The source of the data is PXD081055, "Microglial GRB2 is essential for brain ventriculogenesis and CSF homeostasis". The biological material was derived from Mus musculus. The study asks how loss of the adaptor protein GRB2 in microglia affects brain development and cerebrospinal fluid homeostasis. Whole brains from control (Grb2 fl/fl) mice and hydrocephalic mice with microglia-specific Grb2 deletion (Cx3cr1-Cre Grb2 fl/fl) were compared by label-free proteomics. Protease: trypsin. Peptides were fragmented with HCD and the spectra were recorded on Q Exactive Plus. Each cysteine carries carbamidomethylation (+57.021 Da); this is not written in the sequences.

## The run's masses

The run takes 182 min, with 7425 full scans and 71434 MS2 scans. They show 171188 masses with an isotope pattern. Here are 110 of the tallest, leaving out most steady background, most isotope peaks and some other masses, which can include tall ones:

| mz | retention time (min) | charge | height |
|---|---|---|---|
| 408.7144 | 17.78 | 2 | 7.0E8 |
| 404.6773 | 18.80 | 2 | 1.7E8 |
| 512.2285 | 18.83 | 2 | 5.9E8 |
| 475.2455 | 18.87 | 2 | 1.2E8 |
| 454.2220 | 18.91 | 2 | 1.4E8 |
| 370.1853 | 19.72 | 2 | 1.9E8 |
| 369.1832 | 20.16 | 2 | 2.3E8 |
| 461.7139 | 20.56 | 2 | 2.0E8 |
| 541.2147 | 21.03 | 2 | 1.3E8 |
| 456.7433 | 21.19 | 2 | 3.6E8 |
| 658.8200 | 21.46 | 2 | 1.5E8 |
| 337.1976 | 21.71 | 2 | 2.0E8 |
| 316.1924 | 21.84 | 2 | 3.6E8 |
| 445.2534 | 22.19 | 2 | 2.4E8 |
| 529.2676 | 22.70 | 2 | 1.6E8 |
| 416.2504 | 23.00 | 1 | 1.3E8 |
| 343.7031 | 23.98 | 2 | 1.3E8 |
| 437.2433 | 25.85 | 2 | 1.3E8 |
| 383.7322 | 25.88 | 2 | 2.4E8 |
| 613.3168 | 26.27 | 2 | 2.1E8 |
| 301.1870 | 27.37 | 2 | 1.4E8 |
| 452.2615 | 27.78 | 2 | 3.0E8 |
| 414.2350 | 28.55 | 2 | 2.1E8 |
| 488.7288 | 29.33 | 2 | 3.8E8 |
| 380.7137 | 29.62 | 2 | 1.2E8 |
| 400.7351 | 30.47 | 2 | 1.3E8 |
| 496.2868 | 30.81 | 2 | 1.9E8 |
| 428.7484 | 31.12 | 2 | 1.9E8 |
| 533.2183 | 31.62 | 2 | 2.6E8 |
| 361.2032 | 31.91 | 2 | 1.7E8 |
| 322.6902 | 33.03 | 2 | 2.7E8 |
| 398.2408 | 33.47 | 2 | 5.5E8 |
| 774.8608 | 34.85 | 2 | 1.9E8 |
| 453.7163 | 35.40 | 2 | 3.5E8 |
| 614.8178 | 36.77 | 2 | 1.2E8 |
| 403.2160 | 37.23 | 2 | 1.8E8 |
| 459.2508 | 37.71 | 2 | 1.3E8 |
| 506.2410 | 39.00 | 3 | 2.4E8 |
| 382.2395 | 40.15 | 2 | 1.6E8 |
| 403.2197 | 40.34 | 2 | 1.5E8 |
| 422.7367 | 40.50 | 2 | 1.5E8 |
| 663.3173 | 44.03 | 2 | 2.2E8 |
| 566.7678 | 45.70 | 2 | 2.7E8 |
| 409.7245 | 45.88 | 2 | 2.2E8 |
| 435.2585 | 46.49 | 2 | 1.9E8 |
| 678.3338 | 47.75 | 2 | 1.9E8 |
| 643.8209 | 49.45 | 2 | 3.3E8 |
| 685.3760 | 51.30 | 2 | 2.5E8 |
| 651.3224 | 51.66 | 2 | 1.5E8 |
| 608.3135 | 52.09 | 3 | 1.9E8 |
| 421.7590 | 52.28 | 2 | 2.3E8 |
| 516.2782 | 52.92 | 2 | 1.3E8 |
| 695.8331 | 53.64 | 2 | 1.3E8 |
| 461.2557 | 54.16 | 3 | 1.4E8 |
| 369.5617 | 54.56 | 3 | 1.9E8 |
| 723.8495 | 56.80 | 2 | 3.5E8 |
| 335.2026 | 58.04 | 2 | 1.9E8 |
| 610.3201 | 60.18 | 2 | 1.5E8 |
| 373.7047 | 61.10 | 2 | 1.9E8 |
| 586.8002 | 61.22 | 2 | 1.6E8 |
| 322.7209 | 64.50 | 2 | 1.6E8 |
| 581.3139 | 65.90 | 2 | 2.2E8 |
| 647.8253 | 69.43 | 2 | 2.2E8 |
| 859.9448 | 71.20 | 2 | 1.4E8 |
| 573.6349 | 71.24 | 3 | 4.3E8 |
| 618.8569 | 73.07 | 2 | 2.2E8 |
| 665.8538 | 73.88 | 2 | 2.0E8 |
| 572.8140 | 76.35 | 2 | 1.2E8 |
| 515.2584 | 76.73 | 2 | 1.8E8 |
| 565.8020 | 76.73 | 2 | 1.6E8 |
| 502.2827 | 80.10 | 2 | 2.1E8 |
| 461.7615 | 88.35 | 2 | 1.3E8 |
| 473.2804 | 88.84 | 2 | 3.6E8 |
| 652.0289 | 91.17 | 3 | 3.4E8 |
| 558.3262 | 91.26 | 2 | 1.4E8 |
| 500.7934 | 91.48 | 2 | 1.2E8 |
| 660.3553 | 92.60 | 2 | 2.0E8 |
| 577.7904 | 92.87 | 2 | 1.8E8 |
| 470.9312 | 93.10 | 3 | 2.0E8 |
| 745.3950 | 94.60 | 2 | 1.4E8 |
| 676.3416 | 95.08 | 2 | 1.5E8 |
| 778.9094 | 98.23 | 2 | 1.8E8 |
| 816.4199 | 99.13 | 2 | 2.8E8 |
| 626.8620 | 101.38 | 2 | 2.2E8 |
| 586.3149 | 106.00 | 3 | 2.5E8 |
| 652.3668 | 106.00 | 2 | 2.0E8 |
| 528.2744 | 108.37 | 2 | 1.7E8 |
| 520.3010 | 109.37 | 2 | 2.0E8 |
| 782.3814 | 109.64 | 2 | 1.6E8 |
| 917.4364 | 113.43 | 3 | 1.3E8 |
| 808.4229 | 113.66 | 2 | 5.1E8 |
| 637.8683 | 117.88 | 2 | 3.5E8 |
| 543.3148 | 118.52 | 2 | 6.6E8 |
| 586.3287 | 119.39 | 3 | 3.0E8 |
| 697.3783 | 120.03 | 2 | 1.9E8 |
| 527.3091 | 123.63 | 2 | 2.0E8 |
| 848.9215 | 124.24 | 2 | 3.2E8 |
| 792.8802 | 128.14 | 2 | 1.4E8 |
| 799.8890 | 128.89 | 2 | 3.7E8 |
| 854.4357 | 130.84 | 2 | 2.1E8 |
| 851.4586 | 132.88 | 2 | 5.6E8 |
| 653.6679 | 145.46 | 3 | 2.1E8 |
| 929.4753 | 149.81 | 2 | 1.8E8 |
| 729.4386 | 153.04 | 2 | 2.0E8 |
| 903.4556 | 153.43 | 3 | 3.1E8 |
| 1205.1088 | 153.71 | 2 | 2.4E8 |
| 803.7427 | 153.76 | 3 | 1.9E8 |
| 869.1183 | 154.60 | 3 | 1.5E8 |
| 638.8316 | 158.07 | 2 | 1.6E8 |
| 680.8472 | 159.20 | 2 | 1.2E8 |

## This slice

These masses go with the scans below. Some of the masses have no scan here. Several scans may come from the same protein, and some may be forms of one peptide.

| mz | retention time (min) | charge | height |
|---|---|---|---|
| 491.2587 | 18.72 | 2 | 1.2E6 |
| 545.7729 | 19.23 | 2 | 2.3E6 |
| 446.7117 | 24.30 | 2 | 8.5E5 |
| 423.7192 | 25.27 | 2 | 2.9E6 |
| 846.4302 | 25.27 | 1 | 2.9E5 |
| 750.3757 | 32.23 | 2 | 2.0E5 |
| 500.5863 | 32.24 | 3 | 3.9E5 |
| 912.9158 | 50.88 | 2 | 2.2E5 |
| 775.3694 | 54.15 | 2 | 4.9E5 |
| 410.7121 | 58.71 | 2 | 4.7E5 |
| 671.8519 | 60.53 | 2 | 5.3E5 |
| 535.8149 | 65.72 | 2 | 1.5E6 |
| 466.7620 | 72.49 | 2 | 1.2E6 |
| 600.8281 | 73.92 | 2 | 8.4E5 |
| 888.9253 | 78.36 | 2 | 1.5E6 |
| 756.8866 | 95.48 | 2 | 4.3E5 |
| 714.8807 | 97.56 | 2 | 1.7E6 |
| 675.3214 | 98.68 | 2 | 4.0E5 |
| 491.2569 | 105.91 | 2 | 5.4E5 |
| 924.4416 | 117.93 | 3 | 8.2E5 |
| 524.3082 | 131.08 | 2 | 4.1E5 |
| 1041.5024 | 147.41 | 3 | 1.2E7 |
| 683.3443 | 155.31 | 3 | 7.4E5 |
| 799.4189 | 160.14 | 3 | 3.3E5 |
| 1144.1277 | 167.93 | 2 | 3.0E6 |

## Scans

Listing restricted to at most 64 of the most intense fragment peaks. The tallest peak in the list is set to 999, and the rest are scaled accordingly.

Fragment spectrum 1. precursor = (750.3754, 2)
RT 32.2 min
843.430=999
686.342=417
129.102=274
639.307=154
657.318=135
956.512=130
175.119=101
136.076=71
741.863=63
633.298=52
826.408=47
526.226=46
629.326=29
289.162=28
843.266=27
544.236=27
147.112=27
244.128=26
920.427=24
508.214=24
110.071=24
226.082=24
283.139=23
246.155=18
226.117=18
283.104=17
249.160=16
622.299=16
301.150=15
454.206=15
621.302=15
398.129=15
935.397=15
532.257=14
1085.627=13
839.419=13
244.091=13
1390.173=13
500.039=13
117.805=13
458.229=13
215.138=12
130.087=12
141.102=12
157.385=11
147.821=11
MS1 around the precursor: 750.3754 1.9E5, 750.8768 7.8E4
Possible peptides:
#1 ENGDKIPITNENR (prob. 99%)
Protein: Ubiquitin-protein ligase E3A (Ube3a, O08759)
Ion assignments:
175.119 y1+
215.138 internal IT
226.082 b2-H2O+
244.091 b2+
244.128 internal DK
283.104 b3-H2O+
289.162 y2+
301.150 internal GDK
398.129 b4-H2O+
526.226 b5-H2O+
544.236 b5+
629.326 a6+
633.298 y5+
639.307 b6-H2O+
657.318 b6+
741.863 prec-NH3++
826.408 y7-NH3+
843.430 y7+
956.512 y8+

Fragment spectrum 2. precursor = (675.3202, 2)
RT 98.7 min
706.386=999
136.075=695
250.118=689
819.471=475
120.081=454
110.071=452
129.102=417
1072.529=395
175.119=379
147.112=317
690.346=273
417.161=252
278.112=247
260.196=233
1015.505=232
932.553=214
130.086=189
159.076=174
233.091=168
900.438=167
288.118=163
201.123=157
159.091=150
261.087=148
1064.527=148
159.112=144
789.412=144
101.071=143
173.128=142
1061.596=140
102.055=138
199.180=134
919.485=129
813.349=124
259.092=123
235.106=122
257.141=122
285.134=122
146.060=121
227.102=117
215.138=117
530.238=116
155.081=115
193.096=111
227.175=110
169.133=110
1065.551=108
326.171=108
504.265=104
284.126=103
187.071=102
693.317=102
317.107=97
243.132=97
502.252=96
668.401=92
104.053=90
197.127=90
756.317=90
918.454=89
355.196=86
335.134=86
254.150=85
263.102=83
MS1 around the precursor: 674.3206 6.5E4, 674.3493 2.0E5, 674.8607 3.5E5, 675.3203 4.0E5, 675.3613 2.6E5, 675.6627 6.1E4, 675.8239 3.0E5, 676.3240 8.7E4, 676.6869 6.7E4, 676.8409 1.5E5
Possible peptides:
#1 NYGPEVWEDIK (prob. 99%)
Protein: Guanylate cyclase soluble subunit beta-1 (Gucy1b1, O54865)
Ion assignments:
102.055 immonium E
129.102 y1-H2O+
130.086 y1-NH3+
136.075 immonium Y
147.112 y1+
159.091 immonium W
250.118 a2+
260.196 y2+
261.087 b2-NH3+
278.112 b2+
284.126 internal GPE
326.171 internal PEV
335.134 b3+
504.265 y4+
690.346 y5+
756.317 internal PEVWED
789.412 y6+
900.438 y7-H2O+
918.454 y7+
1015.505 y8+
1072.529 y9+
Probably co-isolated: TGEEILPAYLSR (2+, m/z 674.86): b2+ 159.076, y1+ 175.119, b3+ 288.118, b4+ 417.161, y6+ 706.386, y7+ 819.471, y8+ 932.553, y9+ 1061.596

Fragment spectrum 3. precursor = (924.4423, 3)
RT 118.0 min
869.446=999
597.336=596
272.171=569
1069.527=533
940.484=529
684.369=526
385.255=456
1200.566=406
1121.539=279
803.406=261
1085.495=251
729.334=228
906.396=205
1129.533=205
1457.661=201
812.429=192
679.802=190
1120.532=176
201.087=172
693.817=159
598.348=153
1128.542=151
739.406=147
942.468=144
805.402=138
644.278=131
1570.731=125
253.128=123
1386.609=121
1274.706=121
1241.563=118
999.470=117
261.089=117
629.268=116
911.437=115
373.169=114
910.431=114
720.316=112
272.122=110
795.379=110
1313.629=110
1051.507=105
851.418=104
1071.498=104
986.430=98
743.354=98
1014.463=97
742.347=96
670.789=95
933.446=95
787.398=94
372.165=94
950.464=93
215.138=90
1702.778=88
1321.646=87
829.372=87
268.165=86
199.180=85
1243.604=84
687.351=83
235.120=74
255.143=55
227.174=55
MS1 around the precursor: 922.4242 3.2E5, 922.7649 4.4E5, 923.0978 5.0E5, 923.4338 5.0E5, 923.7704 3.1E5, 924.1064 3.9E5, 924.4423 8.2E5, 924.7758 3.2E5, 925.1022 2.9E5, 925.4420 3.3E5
Possible peptides:
#1 VSDDTVM(ox)HLATAEALMEAGQSPDLPR at M+1 (prob. 99%)
Protein: ADP-ribosylhydrolase ARH1 (Adprh, P54923)
Ion assignments:
201.087 internal AE
255.143 y2-NH3+
261.089 internal ME
272.122 internal AEA
272.171 y2+
373.169 internal ATAE
385.255 y3+
597.336 y5+
684.369 y6+
693.817 b13++
729.334 b14++
812.429 y7+
869.446 y8+
940.484 y9+
1014.463 b9+
1051.507 y10-H2O+
1069.527 y10+
1085.495 b10+
1200.566 y11+
1241.563 b24-NH3++
1386.609 b13+
1457.661 b14+
1570.731 b15+

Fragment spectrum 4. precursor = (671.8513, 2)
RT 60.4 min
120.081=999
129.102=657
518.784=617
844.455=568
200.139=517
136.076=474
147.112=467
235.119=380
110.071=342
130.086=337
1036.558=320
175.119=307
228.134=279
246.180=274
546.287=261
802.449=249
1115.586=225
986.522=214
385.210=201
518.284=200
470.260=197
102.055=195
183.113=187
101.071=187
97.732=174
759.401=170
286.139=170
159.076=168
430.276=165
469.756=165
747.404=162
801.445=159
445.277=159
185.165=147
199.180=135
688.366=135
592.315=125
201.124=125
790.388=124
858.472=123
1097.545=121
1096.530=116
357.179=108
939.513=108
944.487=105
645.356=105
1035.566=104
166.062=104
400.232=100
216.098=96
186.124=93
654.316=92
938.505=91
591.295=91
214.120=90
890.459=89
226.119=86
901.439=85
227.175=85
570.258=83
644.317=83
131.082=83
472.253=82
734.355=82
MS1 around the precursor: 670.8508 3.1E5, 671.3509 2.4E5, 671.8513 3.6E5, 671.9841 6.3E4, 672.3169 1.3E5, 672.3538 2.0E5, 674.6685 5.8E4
Possible peptides:
#1 NLEGAVNVGGADVK (prob. 99%)
Protein: Receptor-type tyrosine-protein phosphatase-like N (Ptprn, Q60673)
Ion assignments:
102.055 immonium E
129.102 y1-H2O+
130.086 y1-NH3+
147.112 y1+
200.139 a2+
214.120 internal VGG
228.134 b2+
246.180 y2+
286.139 internal ADV
357.179 b3+
546.287 y6+
645.356 y7+
759.401 y8+
858.472 y9+
986.522 y11+
1097.545 y12-H2O+

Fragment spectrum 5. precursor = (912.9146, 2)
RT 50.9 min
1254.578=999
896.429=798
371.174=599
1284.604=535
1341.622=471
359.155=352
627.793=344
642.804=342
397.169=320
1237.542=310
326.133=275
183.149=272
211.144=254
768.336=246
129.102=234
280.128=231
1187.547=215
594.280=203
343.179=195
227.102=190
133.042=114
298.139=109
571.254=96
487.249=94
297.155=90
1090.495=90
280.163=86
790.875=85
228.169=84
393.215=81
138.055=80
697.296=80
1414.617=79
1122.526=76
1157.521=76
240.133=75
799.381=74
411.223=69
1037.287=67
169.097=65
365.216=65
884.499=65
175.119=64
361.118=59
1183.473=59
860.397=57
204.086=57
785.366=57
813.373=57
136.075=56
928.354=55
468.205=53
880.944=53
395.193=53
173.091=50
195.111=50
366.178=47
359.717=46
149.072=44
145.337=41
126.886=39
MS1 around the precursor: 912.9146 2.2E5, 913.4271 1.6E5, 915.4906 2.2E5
Possible peptides:
#1 EAPLCPPAECAAAKPEN (prob. 90%)
Protein: Protein CUSTOS (Custos, Q3UY34)
Ion assignments:
133.042 immonium C(cam)
173.091 a2+
280.128 b3-H2O+
298.139 b3+
359.155 y3+
361.118 internal AEC
371.174 internal PLC
393.215 b4-H2O+
395.193 internal PPAE
411.223 b4+
487.249 y4+
571.254 b5+
627.793 y12++
860.397 y8+
1157.521 y11+
1237.542 y12-NH3+
1254.578 y12+
1414.617 y13+

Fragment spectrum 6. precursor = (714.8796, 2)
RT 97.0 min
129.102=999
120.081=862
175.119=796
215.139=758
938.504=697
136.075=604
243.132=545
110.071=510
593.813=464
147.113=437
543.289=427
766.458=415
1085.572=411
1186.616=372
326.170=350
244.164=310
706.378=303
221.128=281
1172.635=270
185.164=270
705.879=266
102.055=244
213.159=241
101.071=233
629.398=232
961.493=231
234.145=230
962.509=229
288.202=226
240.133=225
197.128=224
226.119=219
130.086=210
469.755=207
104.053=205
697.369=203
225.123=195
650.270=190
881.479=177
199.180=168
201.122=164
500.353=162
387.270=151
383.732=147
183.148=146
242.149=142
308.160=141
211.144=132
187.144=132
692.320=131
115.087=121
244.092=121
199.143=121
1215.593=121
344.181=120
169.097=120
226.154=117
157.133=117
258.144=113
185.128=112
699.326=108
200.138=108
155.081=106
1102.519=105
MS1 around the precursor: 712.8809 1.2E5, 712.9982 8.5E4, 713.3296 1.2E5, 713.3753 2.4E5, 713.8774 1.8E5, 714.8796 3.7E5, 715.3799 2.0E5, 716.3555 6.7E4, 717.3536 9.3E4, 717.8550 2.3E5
Possible peptides:
#1 ELTFGDHELVIR (prob. 99%)
Protein: Sodium/hydrogen exchanger 6 (Slc9a6, A1L3P4)
Ion assignments:
102.055 a1+
110.071 immonium H
120.081 immonium F
175.119 y1+
185.164 internal LV-CO
213.159 internal LV
215.139 a2+
225.123 b2-H2O+
243.132 b2+
288.202 y2+
326.170 b3-H2O+
344.181 b3+
383.732 y6++
387.270 y3+
469.755 y8++
500.353 y4+
543.289 y9++
593.813 y10++
629.398 y5+
705.879 prec-H2O++
706.378 prec-H2O++ 13C
766.458 y6+
881.479 y7+
938.504 y8+
1085.572 y9+
1186.616 y10+

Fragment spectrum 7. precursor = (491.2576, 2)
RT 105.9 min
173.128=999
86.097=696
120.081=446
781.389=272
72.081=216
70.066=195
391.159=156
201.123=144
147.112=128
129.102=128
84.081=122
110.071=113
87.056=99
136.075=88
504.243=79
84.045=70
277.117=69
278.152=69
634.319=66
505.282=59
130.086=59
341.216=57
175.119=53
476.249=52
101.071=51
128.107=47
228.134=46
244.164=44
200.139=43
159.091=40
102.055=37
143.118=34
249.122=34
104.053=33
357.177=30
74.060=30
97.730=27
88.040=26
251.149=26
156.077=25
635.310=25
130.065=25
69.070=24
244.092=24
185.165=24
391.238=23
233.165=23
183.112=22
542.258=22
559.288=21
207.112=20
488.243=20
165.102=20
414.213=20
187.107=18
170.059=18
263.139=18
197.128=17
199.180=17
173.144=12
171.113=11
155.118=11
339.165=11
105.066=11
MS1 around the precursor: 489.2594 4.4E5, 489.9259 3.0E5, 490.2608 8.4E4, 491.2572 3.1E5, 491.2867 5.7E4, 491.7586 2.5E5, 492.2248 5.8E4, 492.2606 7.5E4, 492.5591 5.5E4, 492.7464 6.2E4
Possible peptides:
#1 SIFENLMK (prob. 99%)
Protein: Phosphatidylinositol-3,5-bisphosphate 3-phosphatase MTMR2 (Mtmr2, Q9Z2D1)
Ion assignments:
84.045 immonium E-H2O
84.081 immonium K-NH3
86.097 immonium L/I
87.056 immonium N
102.055 immonium E
104.053 immonium M
120.081 immonium F
129.102 y1-H2O+
130.086 y1-NH3+
147.112 y1+
173.128 a2+
183.112 b2-H2O+
200.139 internal NL-CO
201.123 b2+
228.134 internal NL
244.092 internal EN
249.122 internal FE-CO
277.117 internal FE
278.152 y2+
339.165 internal ENL-H2O
357.177 internal ENL
391.159 internal FEN
391.238 y3+
504.243 internal IFEN
505.282 y4+
634.319 y5+
781.389 y6+

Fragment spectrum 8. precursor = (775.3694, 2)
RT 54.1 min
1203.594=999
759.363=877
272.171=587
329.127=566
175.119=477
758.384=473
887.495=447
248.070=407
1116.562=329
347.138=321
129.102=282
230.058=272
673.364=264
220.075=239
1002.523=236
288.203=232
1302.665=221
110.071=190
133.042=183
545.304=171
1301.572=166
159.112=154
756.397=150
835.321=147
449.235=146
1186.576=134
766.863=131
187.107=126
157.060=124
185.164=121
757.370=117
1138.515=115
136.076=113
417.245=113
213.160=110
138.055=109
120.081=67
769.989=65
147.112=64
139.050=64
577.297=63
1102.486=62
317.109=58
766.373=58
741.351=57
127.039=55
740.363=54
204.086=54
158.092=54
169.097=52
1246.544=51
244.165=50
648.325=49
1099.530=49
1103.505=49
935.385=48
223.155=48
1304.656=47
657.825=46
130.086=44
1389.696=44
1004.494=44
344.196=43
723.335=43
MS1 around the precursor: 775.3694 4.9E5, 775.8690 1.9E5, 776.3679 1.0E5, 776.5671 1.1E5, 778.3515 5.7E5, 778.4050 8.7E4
Possible peptides:
#1 CSVSNDLTQQEIR (prob. 99%)
Protein: Kinase suppressor of Ras 1 (Ksr1, Q61097)
Ion assignments:
133.042 a1+
158.092 y1-NH3+
159.112 internal SV-CO
169.097 internal SV-H2O
175.119 y1+
187.107 internal SV
220.075 a2+
230.058 b2-H2O+
248.070 b2+
288.203 y2+
317.109 internal SND
329.127 b3-H2O+
347.138 b3+
417.245 y3+
545.304 y4+
673.364 y5+
756.397 y6-H2O+
887.495 y7+
1002.523 y8+
1099.530 y9-NH3+
1116.562 y9+
1186.576 y10-NH3+
1203.594 y10+
1302.665 y11+
1389.696 y12+

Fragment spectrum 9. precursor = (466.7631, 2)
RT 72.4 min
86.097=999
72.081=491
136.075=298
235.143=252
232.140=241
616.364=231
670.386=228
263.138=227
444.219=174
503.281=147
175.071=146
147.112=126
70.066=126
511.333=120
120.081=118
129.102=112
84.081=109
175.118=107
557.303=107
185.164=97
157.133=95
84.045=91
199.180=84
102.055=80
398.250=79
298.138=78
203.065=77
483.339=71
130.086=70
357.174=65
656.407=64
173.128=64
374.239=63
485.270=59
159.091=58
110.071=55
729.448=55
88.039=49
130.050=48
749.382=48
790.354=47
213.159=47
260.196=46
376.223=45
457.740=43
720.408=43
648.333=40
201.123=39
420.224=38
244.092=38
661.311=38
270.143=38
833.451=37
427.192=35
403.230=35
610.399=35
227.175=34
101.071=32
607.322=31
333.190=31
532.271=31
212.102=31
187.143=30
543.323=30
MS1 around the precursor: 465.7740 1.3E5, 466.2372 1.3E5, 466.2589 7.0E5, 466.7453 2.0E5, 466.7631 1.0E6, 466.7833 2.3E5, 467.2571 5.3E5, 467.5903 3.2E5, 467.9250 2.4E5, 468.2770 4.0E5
Possible peptides:
#1 VYLLPDGR (prob. 99%)
Protein: Myotubularin-related protein 5 (Sbf1, Q6ZPE2)
Ion assignments:
70.066 immonium P
72.081 immonium V
86.097 immonium L/I
88.039 immonium D
136.075 immonium Y
175.118 y1+
199.180 internal LL-CO
227.175 internal LL
232.140 y2+
235.143 a2+
263.138 b2+
376.223 b3+
427.192 y4-NH3+
444.219 y4+
557.303 y5+
670.386 y6+
833.451 y7+
Probably co-isolated: RIQLVEEELDR (3+, m/z 467.26): b3+ 398.250, y3+ 403.230, b4+ 511.333, y4+ 532.271, b5+ 610.399, y5+ 661.311, y6+ 790.354

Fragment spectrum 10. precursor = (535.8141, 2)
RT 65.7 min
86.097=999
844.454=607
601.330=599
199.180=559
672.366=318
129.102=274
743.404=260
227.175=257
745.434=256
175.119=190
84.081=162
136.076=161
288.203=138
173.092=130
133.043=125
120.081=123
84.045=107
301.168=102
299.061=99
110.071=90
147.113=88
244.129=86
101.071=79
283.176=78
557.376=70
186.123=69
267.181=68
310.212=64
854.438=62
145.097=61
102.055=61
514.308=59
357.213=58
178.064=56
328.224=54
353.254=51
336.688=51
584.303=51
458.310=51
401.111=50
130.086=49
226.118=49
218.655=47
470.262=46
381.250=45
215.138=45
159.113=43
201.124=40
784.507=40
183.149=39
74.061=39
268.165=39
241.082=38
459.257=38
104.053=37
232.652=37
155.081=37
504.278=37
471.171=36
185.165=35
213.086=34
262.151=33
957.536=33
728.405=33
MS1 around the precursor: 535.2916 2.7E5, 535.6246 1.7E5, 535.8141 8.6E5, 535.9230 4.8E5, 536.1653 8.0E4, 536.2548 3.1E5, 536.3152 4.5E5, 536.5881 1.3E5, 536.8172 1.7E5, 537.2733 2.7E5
Possible peptides:
#1 LLTAAPSELR (prob. 99%)
Protein: RIKEN cDNA 2410002F23 gene (2410002F23Rik, Q3TE80)
Ion assignments:
74.061 immonium T
84.045 immonium E-H2O
86.097 immonium L/I
102.055 immonium E
145.097 internal TA-CO
155.081 internal TA-H2O
173.092 internal TA
175.119 y1+
199.180 a2+
215.138 internal LT
226.118 internal TAA-H2O
227.175 b2+
244.129 internal TAA
288.203 y2+
301.168 y5++
310.212 b3-H2O+
328.224 b3+
336.688 y6++
357.213 internal LTAA
381.250 b4-H2O+
470.262 y9-H2O++
504.278 y4+
584.303 y5-NH3+
601.330 y5+
672.366 y6+
743.404 y7+
844.454 y8+
957.536 y9+

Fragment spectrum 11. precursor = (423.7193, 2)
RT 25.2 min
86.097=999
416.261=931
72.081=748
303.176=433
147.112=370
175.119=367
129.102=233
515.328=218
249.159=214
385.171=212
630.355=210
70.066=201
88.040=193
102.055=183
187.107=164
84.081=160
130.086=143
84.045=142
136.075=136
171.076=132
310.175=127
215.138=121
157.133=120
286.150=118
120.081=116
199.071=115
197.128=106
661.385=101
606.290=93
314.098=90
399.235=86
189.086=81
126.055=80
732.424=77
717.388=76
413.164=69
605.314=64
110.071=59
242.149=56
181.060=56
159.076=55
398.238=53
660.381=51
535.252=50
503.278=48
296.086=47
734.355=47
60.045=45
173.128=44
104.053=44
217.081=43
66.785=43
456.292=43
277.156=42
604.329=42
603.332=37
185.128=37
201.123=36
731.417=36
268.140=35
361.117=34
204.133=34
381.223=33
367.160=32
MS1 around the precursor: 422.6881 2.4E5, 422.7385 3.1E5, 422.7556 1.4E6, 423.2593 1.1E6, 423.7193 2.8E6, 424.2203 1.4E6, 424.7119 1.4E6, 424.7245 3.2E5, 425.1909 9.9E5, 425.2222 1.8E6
Possible peptides:
#1 ESDVLQR (prob. 99%)
Protein: Peripheral plasma membrane protein CASK (Cask, O70589) (or a close relative)
Ion assignments:
60.045 immonium S
72.081 immonium V
84.045 immonium E-H2O
86.097 immonium L/I
88.040 immonium D
102.055 a1+
175.119 y1+
189.086 a2+
199.071 b2-H2O+
217.081 b2+
242.149 internal LQ
286.150 y2-NH3+
303.176 y2+
314.098 b3-H2O+
399.235 y3-NH3+
413.164 b4-H2O+
416.261 y3+
515.328 y4+
630.355 y5+
717.388 y6+

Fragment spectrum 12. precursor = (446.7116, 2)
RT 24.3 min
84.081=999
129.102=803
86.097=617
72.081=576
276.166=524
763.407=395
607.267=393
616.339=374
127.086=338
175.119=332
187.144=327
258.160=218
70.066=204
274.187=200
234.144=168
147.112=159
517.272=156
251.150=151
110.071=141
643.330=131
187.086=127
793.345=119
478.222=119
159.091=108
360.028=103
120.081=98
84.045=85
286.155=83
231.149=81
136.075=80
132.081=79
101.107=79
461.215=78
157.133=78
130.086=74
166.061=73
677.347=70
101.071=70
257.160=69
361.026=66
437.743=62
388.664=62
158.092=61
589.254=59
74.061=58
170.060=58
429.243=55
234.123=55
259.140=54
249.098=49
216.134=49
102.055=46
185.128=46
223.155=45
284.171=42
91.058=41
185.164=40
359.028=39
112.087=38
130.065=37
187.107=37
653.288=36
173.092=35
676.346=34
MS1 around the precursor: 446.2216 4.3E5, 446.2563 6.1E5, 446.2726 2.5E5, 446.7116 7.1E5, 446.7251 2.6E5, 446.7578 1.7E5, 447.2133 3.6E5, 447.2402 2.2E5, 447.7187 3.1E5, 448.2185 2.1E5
Possible peptides:
#1 VWESDTR (prob. 99%)
Protein: Arf-GAP with GTPase, ANK repeat and PH domain-containing protein 2 (Agap2, Q3UHD9)
Ion assignments:
72.081 immonium V
74.061 immonium T
84.045 immonium E-H2O
102.055 immonium E
112.087 immonium R-NH3
158.092 y1-NH3+
159.091 immonium W
175.119 y1+
258.160 a2+
259.140 y2-NH3+
276.166 y2+
286.155 b2+
388.664 y6-NH3++
478.222 y4+
589.254 y5-H2O+
607.267 y5+
793.345 y6+

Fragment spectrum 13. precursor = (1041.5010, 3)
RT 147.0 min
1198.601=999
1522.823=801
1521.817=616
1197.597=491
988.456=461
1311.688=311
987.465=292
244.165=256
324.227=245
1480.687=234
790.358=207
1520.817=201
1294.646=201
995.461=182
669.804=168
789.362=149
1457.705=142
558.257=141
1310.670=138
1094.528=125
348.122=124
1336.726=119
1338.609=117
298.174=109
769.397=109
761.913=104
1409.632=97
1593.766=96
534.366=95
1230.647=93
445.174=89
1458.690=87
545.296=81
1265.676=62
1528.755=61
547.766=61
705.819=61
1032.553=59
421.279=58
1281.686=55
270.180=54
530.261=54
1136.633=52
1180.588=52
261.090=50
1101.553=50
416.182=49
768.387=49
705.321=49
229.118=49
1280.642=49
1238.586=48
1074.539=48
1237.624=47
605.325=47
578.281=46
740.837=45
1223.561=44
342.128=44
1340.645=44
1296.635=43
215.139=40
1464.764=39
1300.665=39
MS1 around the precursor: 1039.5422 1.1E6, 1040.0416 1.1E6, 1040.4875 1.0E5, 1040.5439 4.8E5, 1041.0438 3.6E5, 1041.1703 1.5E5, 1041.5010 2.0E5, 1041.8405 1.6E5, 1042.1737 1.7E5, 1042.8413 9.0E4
Possible peptides:
#1 ADVIHACDIVEDAAIAYGYNNIQM(ox)TLPK at M+1 (prob. 90%)
Protein: Phenylalanine--tRNA ligase beta subunit (Farsb, Q9WUA2)
Ion assignments:
244.165 y2+
547.766 b10++
605.325 y5+
669.804 b12++
705.321 b13++
705.819 b13++ 13C
740.837 b14++
995.461 b9+
1094.528 b10+
1223.561 b11+
1230.647 y11-CH4SO+
1237.624 y10+
1294.646 y11+
1338.609 b12+
1409.632 b13+
1457.705 y12+
1480.687 b14+
1528.755 y13+
1593.766 b15+

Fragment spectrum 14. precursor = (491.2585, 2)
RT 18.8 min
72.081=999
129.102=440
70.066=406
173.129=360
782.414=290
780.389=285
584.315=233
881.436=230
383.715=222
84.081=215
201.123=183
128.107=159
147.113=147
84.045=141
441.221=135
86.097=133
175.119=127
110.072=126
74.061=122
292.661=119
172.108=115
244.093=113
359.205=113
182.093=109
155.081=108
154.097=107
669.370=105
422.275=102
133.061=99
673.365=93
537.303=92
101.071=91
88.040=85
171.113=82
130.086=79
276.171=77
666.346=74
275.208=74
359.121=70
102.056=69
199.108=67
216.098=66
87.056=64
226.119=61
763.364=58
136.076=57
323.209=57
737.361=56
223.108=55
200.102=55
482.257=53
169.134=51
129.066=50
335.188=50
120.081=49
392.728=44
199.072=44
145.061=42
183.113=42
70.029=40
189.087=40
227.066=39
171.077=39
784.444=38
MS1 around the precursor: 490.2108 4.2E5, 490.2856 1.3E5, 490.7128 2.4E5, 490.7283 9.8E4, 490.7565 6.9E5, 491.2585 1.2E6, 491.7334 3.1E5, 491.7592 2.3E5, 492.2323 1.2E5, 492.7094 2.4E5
Possible peptides:
#1 QAPTPQPSR (prob. 70%)
Protein: Protein CUSTOS (Custos, Q3UY34), if the peptide is right
Ion assignments:
70.066 immonium P
74.061 immonium T
84.045 immonium Q-NH3
101.071 a1+
172.108 a2+
175.119 y1+
182.093 b2-H2O+
200.102 b2+
292.661 y5++
359.205 y3+
482.257 prec-H2O++
584.315 y5+
782.414 y7+

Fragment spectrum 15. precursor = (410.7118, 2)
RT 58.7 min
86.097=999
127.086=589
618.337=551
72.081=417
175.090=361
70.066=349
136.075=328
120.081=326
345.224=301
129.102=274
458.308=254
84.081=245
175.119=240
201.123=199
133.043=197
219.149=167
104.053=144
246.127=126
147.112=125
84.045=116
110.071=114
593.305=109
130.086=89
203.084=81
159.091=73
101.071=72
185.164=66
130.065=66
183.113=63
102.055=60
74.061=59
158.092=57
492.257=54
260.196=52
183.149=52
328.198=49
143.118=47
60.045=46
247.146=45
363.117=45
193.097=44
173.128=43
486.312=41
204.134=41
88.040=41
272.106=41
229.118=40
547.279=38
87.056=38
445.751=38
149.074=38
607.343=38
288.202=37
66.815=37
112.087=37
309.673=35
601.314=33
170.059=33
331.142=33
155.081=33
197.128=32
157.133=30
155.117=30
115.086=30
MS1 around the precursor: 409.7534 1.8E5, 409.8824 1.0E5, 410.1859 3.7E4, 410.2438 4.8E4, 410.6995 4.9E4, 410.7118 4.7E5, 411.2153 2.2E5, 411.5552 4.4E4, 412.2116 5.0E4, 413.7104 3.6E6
Possible peptides:
#1 AMCIGLR (prob. 98%)
Protein: ADP-ribosylhydrolase ARH1 (Adprh, P54923)
Ion assignments:
86.097 immonium L/I
104.053 immonium M
112.087 immonium R-NH3
133.043 immonium C(cam)
158.092 y1-NH3+
175.090 a2+
175.119 y1+
203.084 b2+
288.202 y2+
309.673 y5++
328.198 y3-NH3+
331.142 internal CIG
345.224 y3+
363.117 b3+
458.308 y4+
601.314 y5-NH3+
618.337 y5+

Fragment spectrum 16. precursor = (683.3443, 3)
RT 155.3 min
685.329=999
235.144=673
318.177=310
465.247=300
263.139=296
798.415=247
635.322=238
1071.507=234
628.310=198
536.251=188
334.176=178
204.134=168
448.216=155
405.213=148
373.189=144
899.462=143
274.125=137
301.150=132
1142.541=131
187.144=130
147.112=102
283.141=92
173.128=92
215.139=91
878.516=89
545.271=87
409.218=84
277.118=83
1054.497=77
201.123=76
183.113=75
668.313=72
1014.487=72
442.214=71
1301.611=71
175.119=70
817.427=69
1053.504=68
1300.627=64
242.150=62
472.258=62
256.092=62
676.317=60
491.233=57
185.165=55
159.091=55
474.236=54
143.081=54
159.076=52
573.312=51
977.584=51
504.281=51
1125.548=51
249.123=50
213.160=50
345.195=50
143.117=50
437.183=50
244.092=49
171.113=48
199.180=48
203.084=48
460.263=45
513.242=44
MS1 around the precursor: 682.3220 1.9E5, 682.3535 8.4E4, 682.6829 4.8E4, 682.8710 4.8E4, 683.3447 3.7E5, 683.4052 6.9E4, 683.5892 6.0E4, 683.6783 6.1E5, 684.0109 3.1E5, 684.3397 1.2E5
Possible peptides:
#1 YVAAMVLSAAGDTLGYFNGK (prob. 99%)
Protein: ADP-ribosylhydrolase ARH1 (Adprh, P54923)
Ion assignments:
143.081 internal AA
143.117 internal VA-CO
147.112 y1+
159.076 internal SA
171.113 internal VA
173.128 internal LS-CO
183.113 internal LS-H2O
185.165 internal VL-CO
187.144 internal TL-CO
201.123 internal LS
203.084 internal AM
204.134 y2+
213.160 internal VL
215.139 internal TL
235.144 a2+
242.150 internal VAA
244.092 internal AGD
263.139 b2+
301.150 y3-NH3+
318.177 y3+
334.176 b3+
373.189 internal VAAM
405.213 b4+
448.216 y4-NH3+
465.247 y4+
536.251 b5+
628.310 y5+
635.322 b6+
685.329 y6+
798.415 y7+
817.427 b8-H2O+
899.462 y8+
1014.487 y9+
1053.504 y10-H2O+
1071.507 y10+
1142.541 y11+

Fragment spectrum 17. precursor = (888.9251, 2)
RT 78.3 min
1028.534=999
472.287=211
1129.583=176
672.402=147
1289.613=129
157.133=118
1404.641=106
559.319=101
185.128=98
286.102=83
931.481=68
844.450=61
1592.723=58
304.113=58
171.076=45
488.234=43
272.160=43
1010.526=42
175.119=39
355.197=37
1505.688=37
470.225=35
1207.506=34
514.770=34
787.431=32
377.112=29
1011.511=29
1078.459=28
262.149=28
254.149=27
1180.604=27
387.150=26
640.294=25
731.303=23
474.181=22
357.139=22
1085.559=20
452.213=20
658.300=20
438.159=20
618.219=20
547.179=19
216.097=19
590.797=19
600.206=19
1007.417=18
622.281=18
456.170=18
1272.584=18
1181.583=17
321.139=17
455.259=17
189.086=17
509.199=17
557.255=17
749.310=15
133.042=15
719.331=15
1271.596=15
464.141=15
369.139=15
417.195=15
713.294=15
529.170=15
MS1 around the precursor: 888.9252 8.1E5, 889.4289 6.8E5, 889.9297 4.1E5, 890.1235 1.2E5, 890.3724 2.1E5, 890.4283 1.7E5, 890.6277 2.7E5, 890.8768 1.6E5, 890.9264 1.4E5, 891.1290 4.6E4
Possible peptides:
#1 ALSTDCTPSGDLSPLSR (prob. 99%)
Protein: Arf-GAP with GTPase, ANK repeat and PH domain-containing protein 2 (Agap2, Q3UHD9)
Ion assignments:
133.042 immonium C(cam)
157.133 a2+
171.076 internal ST-H2O
175.119 y1+
185.128 b2+
189.086 internal ST
254.149 b3-H2O+
262.149 y2+
272.160 b3+
286.102 internal STD-H2O
304.113 internal STD
355.197 b4-H2O+
357.139 internal PSGD
377.112 internal TDC
417.195 internal LSTD
455.259 y4-NH3+
464.141 internal STDC
470.225 b5-H2O+
472.287 y4+
488.234 b5+
514.770 y10++
557.255 internal PSGDLS
559.319 y5+
672.402 y6+
731.303 b7-H2O+
749.310 b7+
787.431 y7+
844.450 y8+
931.481 y9+
1010.526 y10-H2O+
1011.511 y10-NH3+
1028.534 y10+
1129.583 y11+
1271.596 y12-H2O+
1272.584 y12-NH3+
1289.613 y12+
1404.641 y13+
1505.688 y14+
1592.723 y15+

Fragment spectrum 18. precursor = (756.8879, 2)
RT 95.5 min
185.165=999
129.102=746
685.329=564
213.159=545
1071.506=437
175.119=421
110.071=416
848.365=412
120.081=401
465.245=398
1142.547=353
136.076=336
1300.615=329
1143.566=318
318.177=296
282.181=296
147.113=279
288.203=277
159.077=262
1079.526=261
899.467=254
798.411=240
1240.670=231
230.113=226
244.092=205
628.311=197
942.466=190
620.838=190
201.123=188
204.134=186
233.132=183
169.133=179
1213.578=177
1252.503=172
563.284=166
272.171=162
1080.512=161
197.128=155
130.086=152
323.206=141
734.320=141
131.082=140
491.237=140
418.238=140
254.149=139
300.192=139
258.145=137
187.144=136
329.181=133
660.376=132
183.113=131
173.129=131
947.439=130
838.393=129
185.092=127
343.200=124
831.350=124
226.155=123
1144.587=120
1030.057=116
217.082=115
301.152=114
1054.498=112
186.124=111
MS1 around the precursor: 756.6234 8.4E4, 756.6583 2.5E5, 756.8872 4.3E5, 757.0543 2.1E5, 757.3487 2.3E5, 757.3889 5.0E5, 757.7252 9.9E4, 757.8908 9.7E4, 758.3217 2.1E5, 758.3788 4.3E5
Compared with scan 16, this peptide measures about 535.25 Da lighter. Shared peaks include that scan's y3+, y4+, y5+, y6+, y7+, y8+, y10+ and y11+.
Possible peptides:
#1 VLSAAGDTLGYFNGK (prob. 99%)
Protein: ADP-ribosylhydrolase ARH1 (Adprh, P54923)
Ion assignments:
120.081 immonium F
129.102 y1-H2O+
130.086 y1-NH3+
131.082 internal SA-CO
136.076 immonium Y
147.113 y1+
159.077 internal SA
173.129 internal LS-CO
183.113 internal LS-H2O
185.165 a2+
186.124 y2-H2O+
201.123 internal LS
204.134 y2+
213.159 b2+
217.082 internal DT
230.113 internal SAA
244.092 internal AGD
282.181 b3-H2O+
300.192 b3+
301.152 y3-NH3+
318.177 y3+
343.200 internal LSAA
465.245 y4+
628.311 y5+
685.329 y6+
798.411 y7+
899.467 y8+
1071.506 y10+
1142.547 y11+
1213.578 y12+
1300.615 y13+

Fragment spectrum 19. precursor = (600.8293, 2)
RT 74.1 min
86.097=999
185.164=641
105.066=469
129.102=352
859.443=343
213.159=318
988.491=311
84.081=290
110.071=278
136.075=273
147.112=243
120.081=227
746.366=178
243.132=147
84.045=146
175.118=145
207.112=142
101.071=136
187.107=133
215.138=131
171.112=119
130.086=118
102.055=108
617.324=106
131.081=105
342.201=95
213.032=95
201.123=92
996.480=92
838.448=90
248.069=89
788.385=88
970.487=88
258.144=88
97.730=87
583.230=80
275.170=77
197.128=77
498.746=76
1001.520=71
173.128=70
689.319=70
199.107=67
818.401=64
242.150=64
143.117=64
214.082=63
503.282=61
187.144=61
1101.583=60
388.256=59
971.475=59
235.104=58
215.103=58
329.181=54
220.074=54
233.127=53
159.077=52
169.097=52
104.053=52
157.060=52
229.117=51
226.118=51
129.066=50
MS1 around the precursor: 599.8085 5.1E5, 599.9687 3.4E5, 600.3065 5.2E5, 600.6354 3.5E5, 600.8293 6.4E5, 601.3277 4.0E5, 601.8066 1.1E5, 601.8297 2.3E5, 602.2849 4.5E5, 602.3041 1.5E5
Possible peptides:
#1 VLELENDLQK (prob. 99%)
Protein: Huntingtin-interacting protein 1 (Hip1, Q8VD75)
Ion assignments:
84.045 immonium E-H2O
84.081 immonium K-NH3
86.097 immonium L/I
101.071 immonium Q
102.055 immonium E
129.102 y1-H2O+
130.086 y1-NH3+
147.112 y1+
185.164 a2+
201.123 internal DL-CO
213.159 b2+
215.138 internal LE-CO
229.117 internal DL
242.150 internal LQ
243.132 internal LE
258.144 y2-NH3+
275.170 y2+
342.201 b3+
388.256 y3+
503.282 y4+
617.324 y5+
746.366 y6+
859.443 y7+
970.487 y8-H2O+
988.491 y8+
1101.583 y9+

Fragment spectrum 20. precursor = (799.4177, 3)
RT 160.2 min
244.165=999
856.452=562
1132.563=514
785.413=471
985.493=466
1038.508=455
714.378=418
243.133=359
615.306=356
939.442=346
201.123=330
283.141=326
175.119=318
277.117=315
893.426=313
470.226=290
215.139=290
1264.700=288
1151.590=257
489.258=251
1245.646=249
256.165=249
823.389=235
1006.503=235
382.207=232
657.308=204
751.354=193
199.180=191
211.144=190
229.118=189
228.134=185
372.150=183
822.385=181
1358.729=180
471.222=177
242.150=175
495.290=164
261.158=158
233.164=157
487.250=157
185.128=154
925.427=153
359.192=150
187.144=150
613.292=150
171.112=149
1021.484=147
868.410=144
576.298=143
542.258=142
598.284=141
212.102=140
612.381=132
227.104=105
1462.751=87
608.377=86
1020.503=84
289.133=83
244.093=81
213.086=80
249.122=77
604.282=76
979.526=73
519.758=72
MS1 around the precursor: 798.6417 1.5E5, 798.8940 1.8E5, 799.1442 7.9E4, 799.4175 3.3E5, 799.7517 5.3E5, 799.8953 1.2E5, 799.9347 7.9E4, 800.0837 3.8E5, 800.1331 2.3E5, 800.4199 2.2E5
Possible peptides:
#1 LEEGDLPNAVLLFEAAVQQDPK (prob. 99%)
Protein: Peroxisomal targeting signal 1 receptor (Pex5, O09012)
Ion assignments:
171.112 internal AV
201.123 internal DL-CO
211.144 internal LP
212.102 internal PN
213.086 internal DP
215.139 a2+
228.134 internal VQ
229.118 internal DL
233.164 internal LF-CO
242.150 internal AAV
243.133 b2+
244.093 internal QD
244.165 y2+
249.122 internal FE-CO
261.158 internal LF
277.117 internal FE
283.141 internal PNA
359.192 y3+
372.150 internal QQD
382.207 internal PNAV
470.226 y4-NH3+
471.222 internal VQQD
487.250 y4+
495.290 internal PNAVL
598.284 y5-NH3+
608.377 internal PNAVLL
615.306 y5+
657.308 b6+
714.378 y6+
785.413 y7+
856.452 y8+
868.410 b8+
939.442 b9+
985.493 y9+
1020.503 b10-H2O+
1021.484 b10-NH3+
1038.508 b10+
1132.563 y10+
1151.590 b11+
1245.646 y11+
1358.729 y12+

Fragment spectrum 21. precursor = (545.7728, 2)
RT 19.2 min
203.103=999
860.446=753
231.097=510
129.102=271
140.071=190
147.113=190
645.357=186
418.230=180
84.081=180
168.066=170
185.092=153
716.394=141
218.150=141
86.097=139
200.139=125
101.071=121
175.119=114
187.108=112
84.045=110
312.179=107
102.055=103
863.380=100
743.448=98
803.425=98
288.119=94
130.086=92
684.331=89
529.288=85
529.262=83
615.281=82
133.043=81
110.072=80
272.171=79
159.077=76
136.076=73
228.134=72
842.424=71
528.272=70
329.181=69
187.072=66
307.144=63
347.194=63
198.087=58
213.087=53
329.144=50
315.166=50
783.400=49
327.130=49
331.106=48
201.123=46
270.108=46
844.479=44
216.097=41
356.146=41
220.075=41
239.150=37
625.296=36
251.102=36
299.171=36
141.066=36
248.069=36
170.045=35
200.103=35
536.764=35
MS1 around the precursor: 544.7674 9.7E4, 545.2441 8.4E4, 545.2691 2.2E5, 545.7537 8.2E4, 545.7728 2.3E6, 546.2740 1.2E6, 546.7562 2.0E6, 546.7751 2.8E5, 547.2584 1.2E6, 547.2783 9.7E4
Possible peptides:
#1 TEGSAVQAEAK (prob. 99%)
Protein: Arf-GAP with GTPase, ANK repeat and PH domain-containing protein 2 (Agap2, Q3UHD9)
Ion assignments:
84.045 immonium E-H2O
84.081 immonium K-NH3
101.071 immonium Q
102.055 immonium E
129.102 y1-H2O+
130.086 y1-NH3+
141.066 internal SA-H2O
147.113 y1+
159.077 internal SA
187.072 internal EG
198.087 internal GSA-H2O
200.103 internal QA
200.139 y2-H2O+
201.123 y2-NH3+
203.103 a2+
213.087 b2-H2O+
216.097 internal GSA
218.150 y2+
228.134 internal VQ
231.097 b2+
270.108 b3-H2O+
288.119 b3+
299.171 internal AVQ
315.166 internal GSAV
329.144 internal QAE
329.181 y3-H2O+
347.194 y3+
418.230 y4+
528.272 y5-H2O+
529.262 y5-NH3+
536.764 prec-H2O++
645.357 y6+
716.394 y7+
803.425 y8+
860.446 y9+

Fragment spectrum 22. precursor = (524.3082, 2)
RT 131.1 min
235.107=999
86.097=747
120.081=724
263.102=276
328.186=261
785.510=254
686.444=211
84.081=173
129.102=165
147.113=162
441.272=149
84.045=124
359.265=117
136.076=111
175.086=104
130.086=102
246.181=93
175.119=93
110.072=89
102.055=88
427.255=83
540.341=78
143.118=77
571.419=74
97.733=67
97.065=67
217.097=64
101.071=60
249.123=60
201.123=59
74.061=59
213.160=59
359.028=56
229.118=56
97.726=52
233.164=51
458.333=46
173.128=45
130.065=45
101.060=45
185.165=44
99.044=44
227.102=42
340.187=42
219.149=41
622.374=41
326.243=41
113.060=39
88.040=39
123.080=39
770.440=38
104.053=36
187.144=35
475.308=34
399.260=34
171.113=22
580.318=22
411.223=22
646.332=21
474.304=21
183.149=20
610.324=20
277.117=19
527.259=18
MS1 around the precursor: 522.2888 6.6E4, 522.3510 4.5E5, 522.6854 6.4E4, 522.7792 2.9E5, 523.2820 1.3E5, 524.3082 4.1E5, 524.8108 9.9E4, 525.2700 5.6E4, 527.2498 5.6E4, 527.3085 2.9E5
Possible peptides:
#1 DFVDLVLVK (prob. 99%)
Protein: StAR-related lipid transfer protein 5 (Stard5, Q9EPQ7)
Ion assignments:
84.081 immonium K-NH3
86.097 immonium L/I
88.040 a1+
120.081 immonium F
129.102 y1-H2O+
130.086 y1-NH3+
147.113 y1+
185.165 internal LV-CO
201.123 internal DL-CO
213.160 internal LV
229.118 internal DL
235.107 a2+
246.181 y2+
263.102 b2+
326.243 internal LVL
328.186 internal VDL
359.265 y3+
427.255 internal VDLV
441.272 internal DLVL
458.333 y4+
571.419 y5+
686.444 y6+
785.510 y7+

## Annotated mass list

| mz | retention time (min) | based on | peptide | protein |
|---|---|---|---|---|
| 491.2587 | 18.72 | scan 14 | QAPTPQPSR (uncertain) | Custos, if the peptide is right |
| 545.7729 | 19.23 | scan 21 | TEGSAVQAEAK | Agap2 |
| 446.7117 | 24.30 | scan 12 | VWESDTR | Agap2 |
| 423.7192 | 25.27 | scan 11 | ESDVLQR | Cask (or a close relative) |
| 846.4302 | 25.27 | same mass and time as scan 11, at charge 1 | ESDVLQR | Cask (or a close relative) |
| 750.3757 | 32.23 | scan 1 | ENGDKIPITNENR | Ube3a |
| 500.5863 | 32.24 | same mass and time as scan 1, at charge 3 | ENGDKIPITNENR | Ube3a |
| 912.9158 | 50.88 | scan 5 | EAPLCPPAECAAAKPEN | Custos |
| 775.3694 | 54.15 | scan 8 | CSVSNDLTQQEIR | Ksr1 |
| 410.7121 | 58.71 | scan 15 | AMCIGLR | Adprh |
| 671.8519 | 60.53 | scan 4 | NLEGAVNVGGADVK | Ptprn |
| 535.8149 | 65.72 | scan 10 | LLTAAPSELR | RIKEN cDNA 2410002F23 gene (Q3TE80) |
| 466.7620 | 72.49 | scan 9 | VYLLPDGR | Sbf1 |
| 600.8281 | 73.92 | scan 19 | VLELENDLQK | Hip1 |
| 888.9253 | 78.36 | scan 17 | ALSTDCTPSGDLSPLSR | Agap2 |
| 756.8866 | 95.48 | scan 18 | VLSAAGDTLGYFNGK | Adprh |
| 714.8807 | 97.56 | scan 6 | ELTFGDHELVIR | Slc9a6 |
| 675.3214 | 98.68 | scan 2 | NYGPEVWEDIK | Gucy1b1 |
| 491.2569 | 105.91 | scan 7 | SIFENLMK | Mtmr2 |
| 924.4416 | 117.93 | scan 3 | VSDDTVM(ox)HLATAEALMEAGQSPDLPR at M+1 | Adprh |
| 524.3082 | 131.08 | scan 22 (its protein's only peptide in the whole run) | DFVDLVLVK | Stard5 (rests on one peptide) |
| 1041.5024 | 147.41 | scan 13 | ADVIHACDIVEDAAIAYGYNNIQM(ox)TLPK at M+1 | Farsb |
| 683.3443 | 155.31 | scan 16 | YVAAMVLSAAGDTLGYFNGK | Adprh |
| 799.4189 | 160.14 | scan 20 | LEEGDLPNAVLLFEAAVQQDPK | Pex5 |
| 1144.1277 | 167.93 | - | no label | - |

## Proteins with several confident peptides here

- Scans 3, 15, 16 and 18: 4 peptides of ADP-ribosylhydrolase ARH1 (Adprh, P54923). These scans cover residues 9-28, 58-83 and 140-146 of its 362 residues.
- Scans 12, 17 and 21: 3 peptides of Arf-GAP with GTPase, ANK repeat and PH domain-containing protein 2 (Agap2, Q3UHD9). These scans cover residues 800-816, 838-848 and 1004-1010 of its 1186 residues.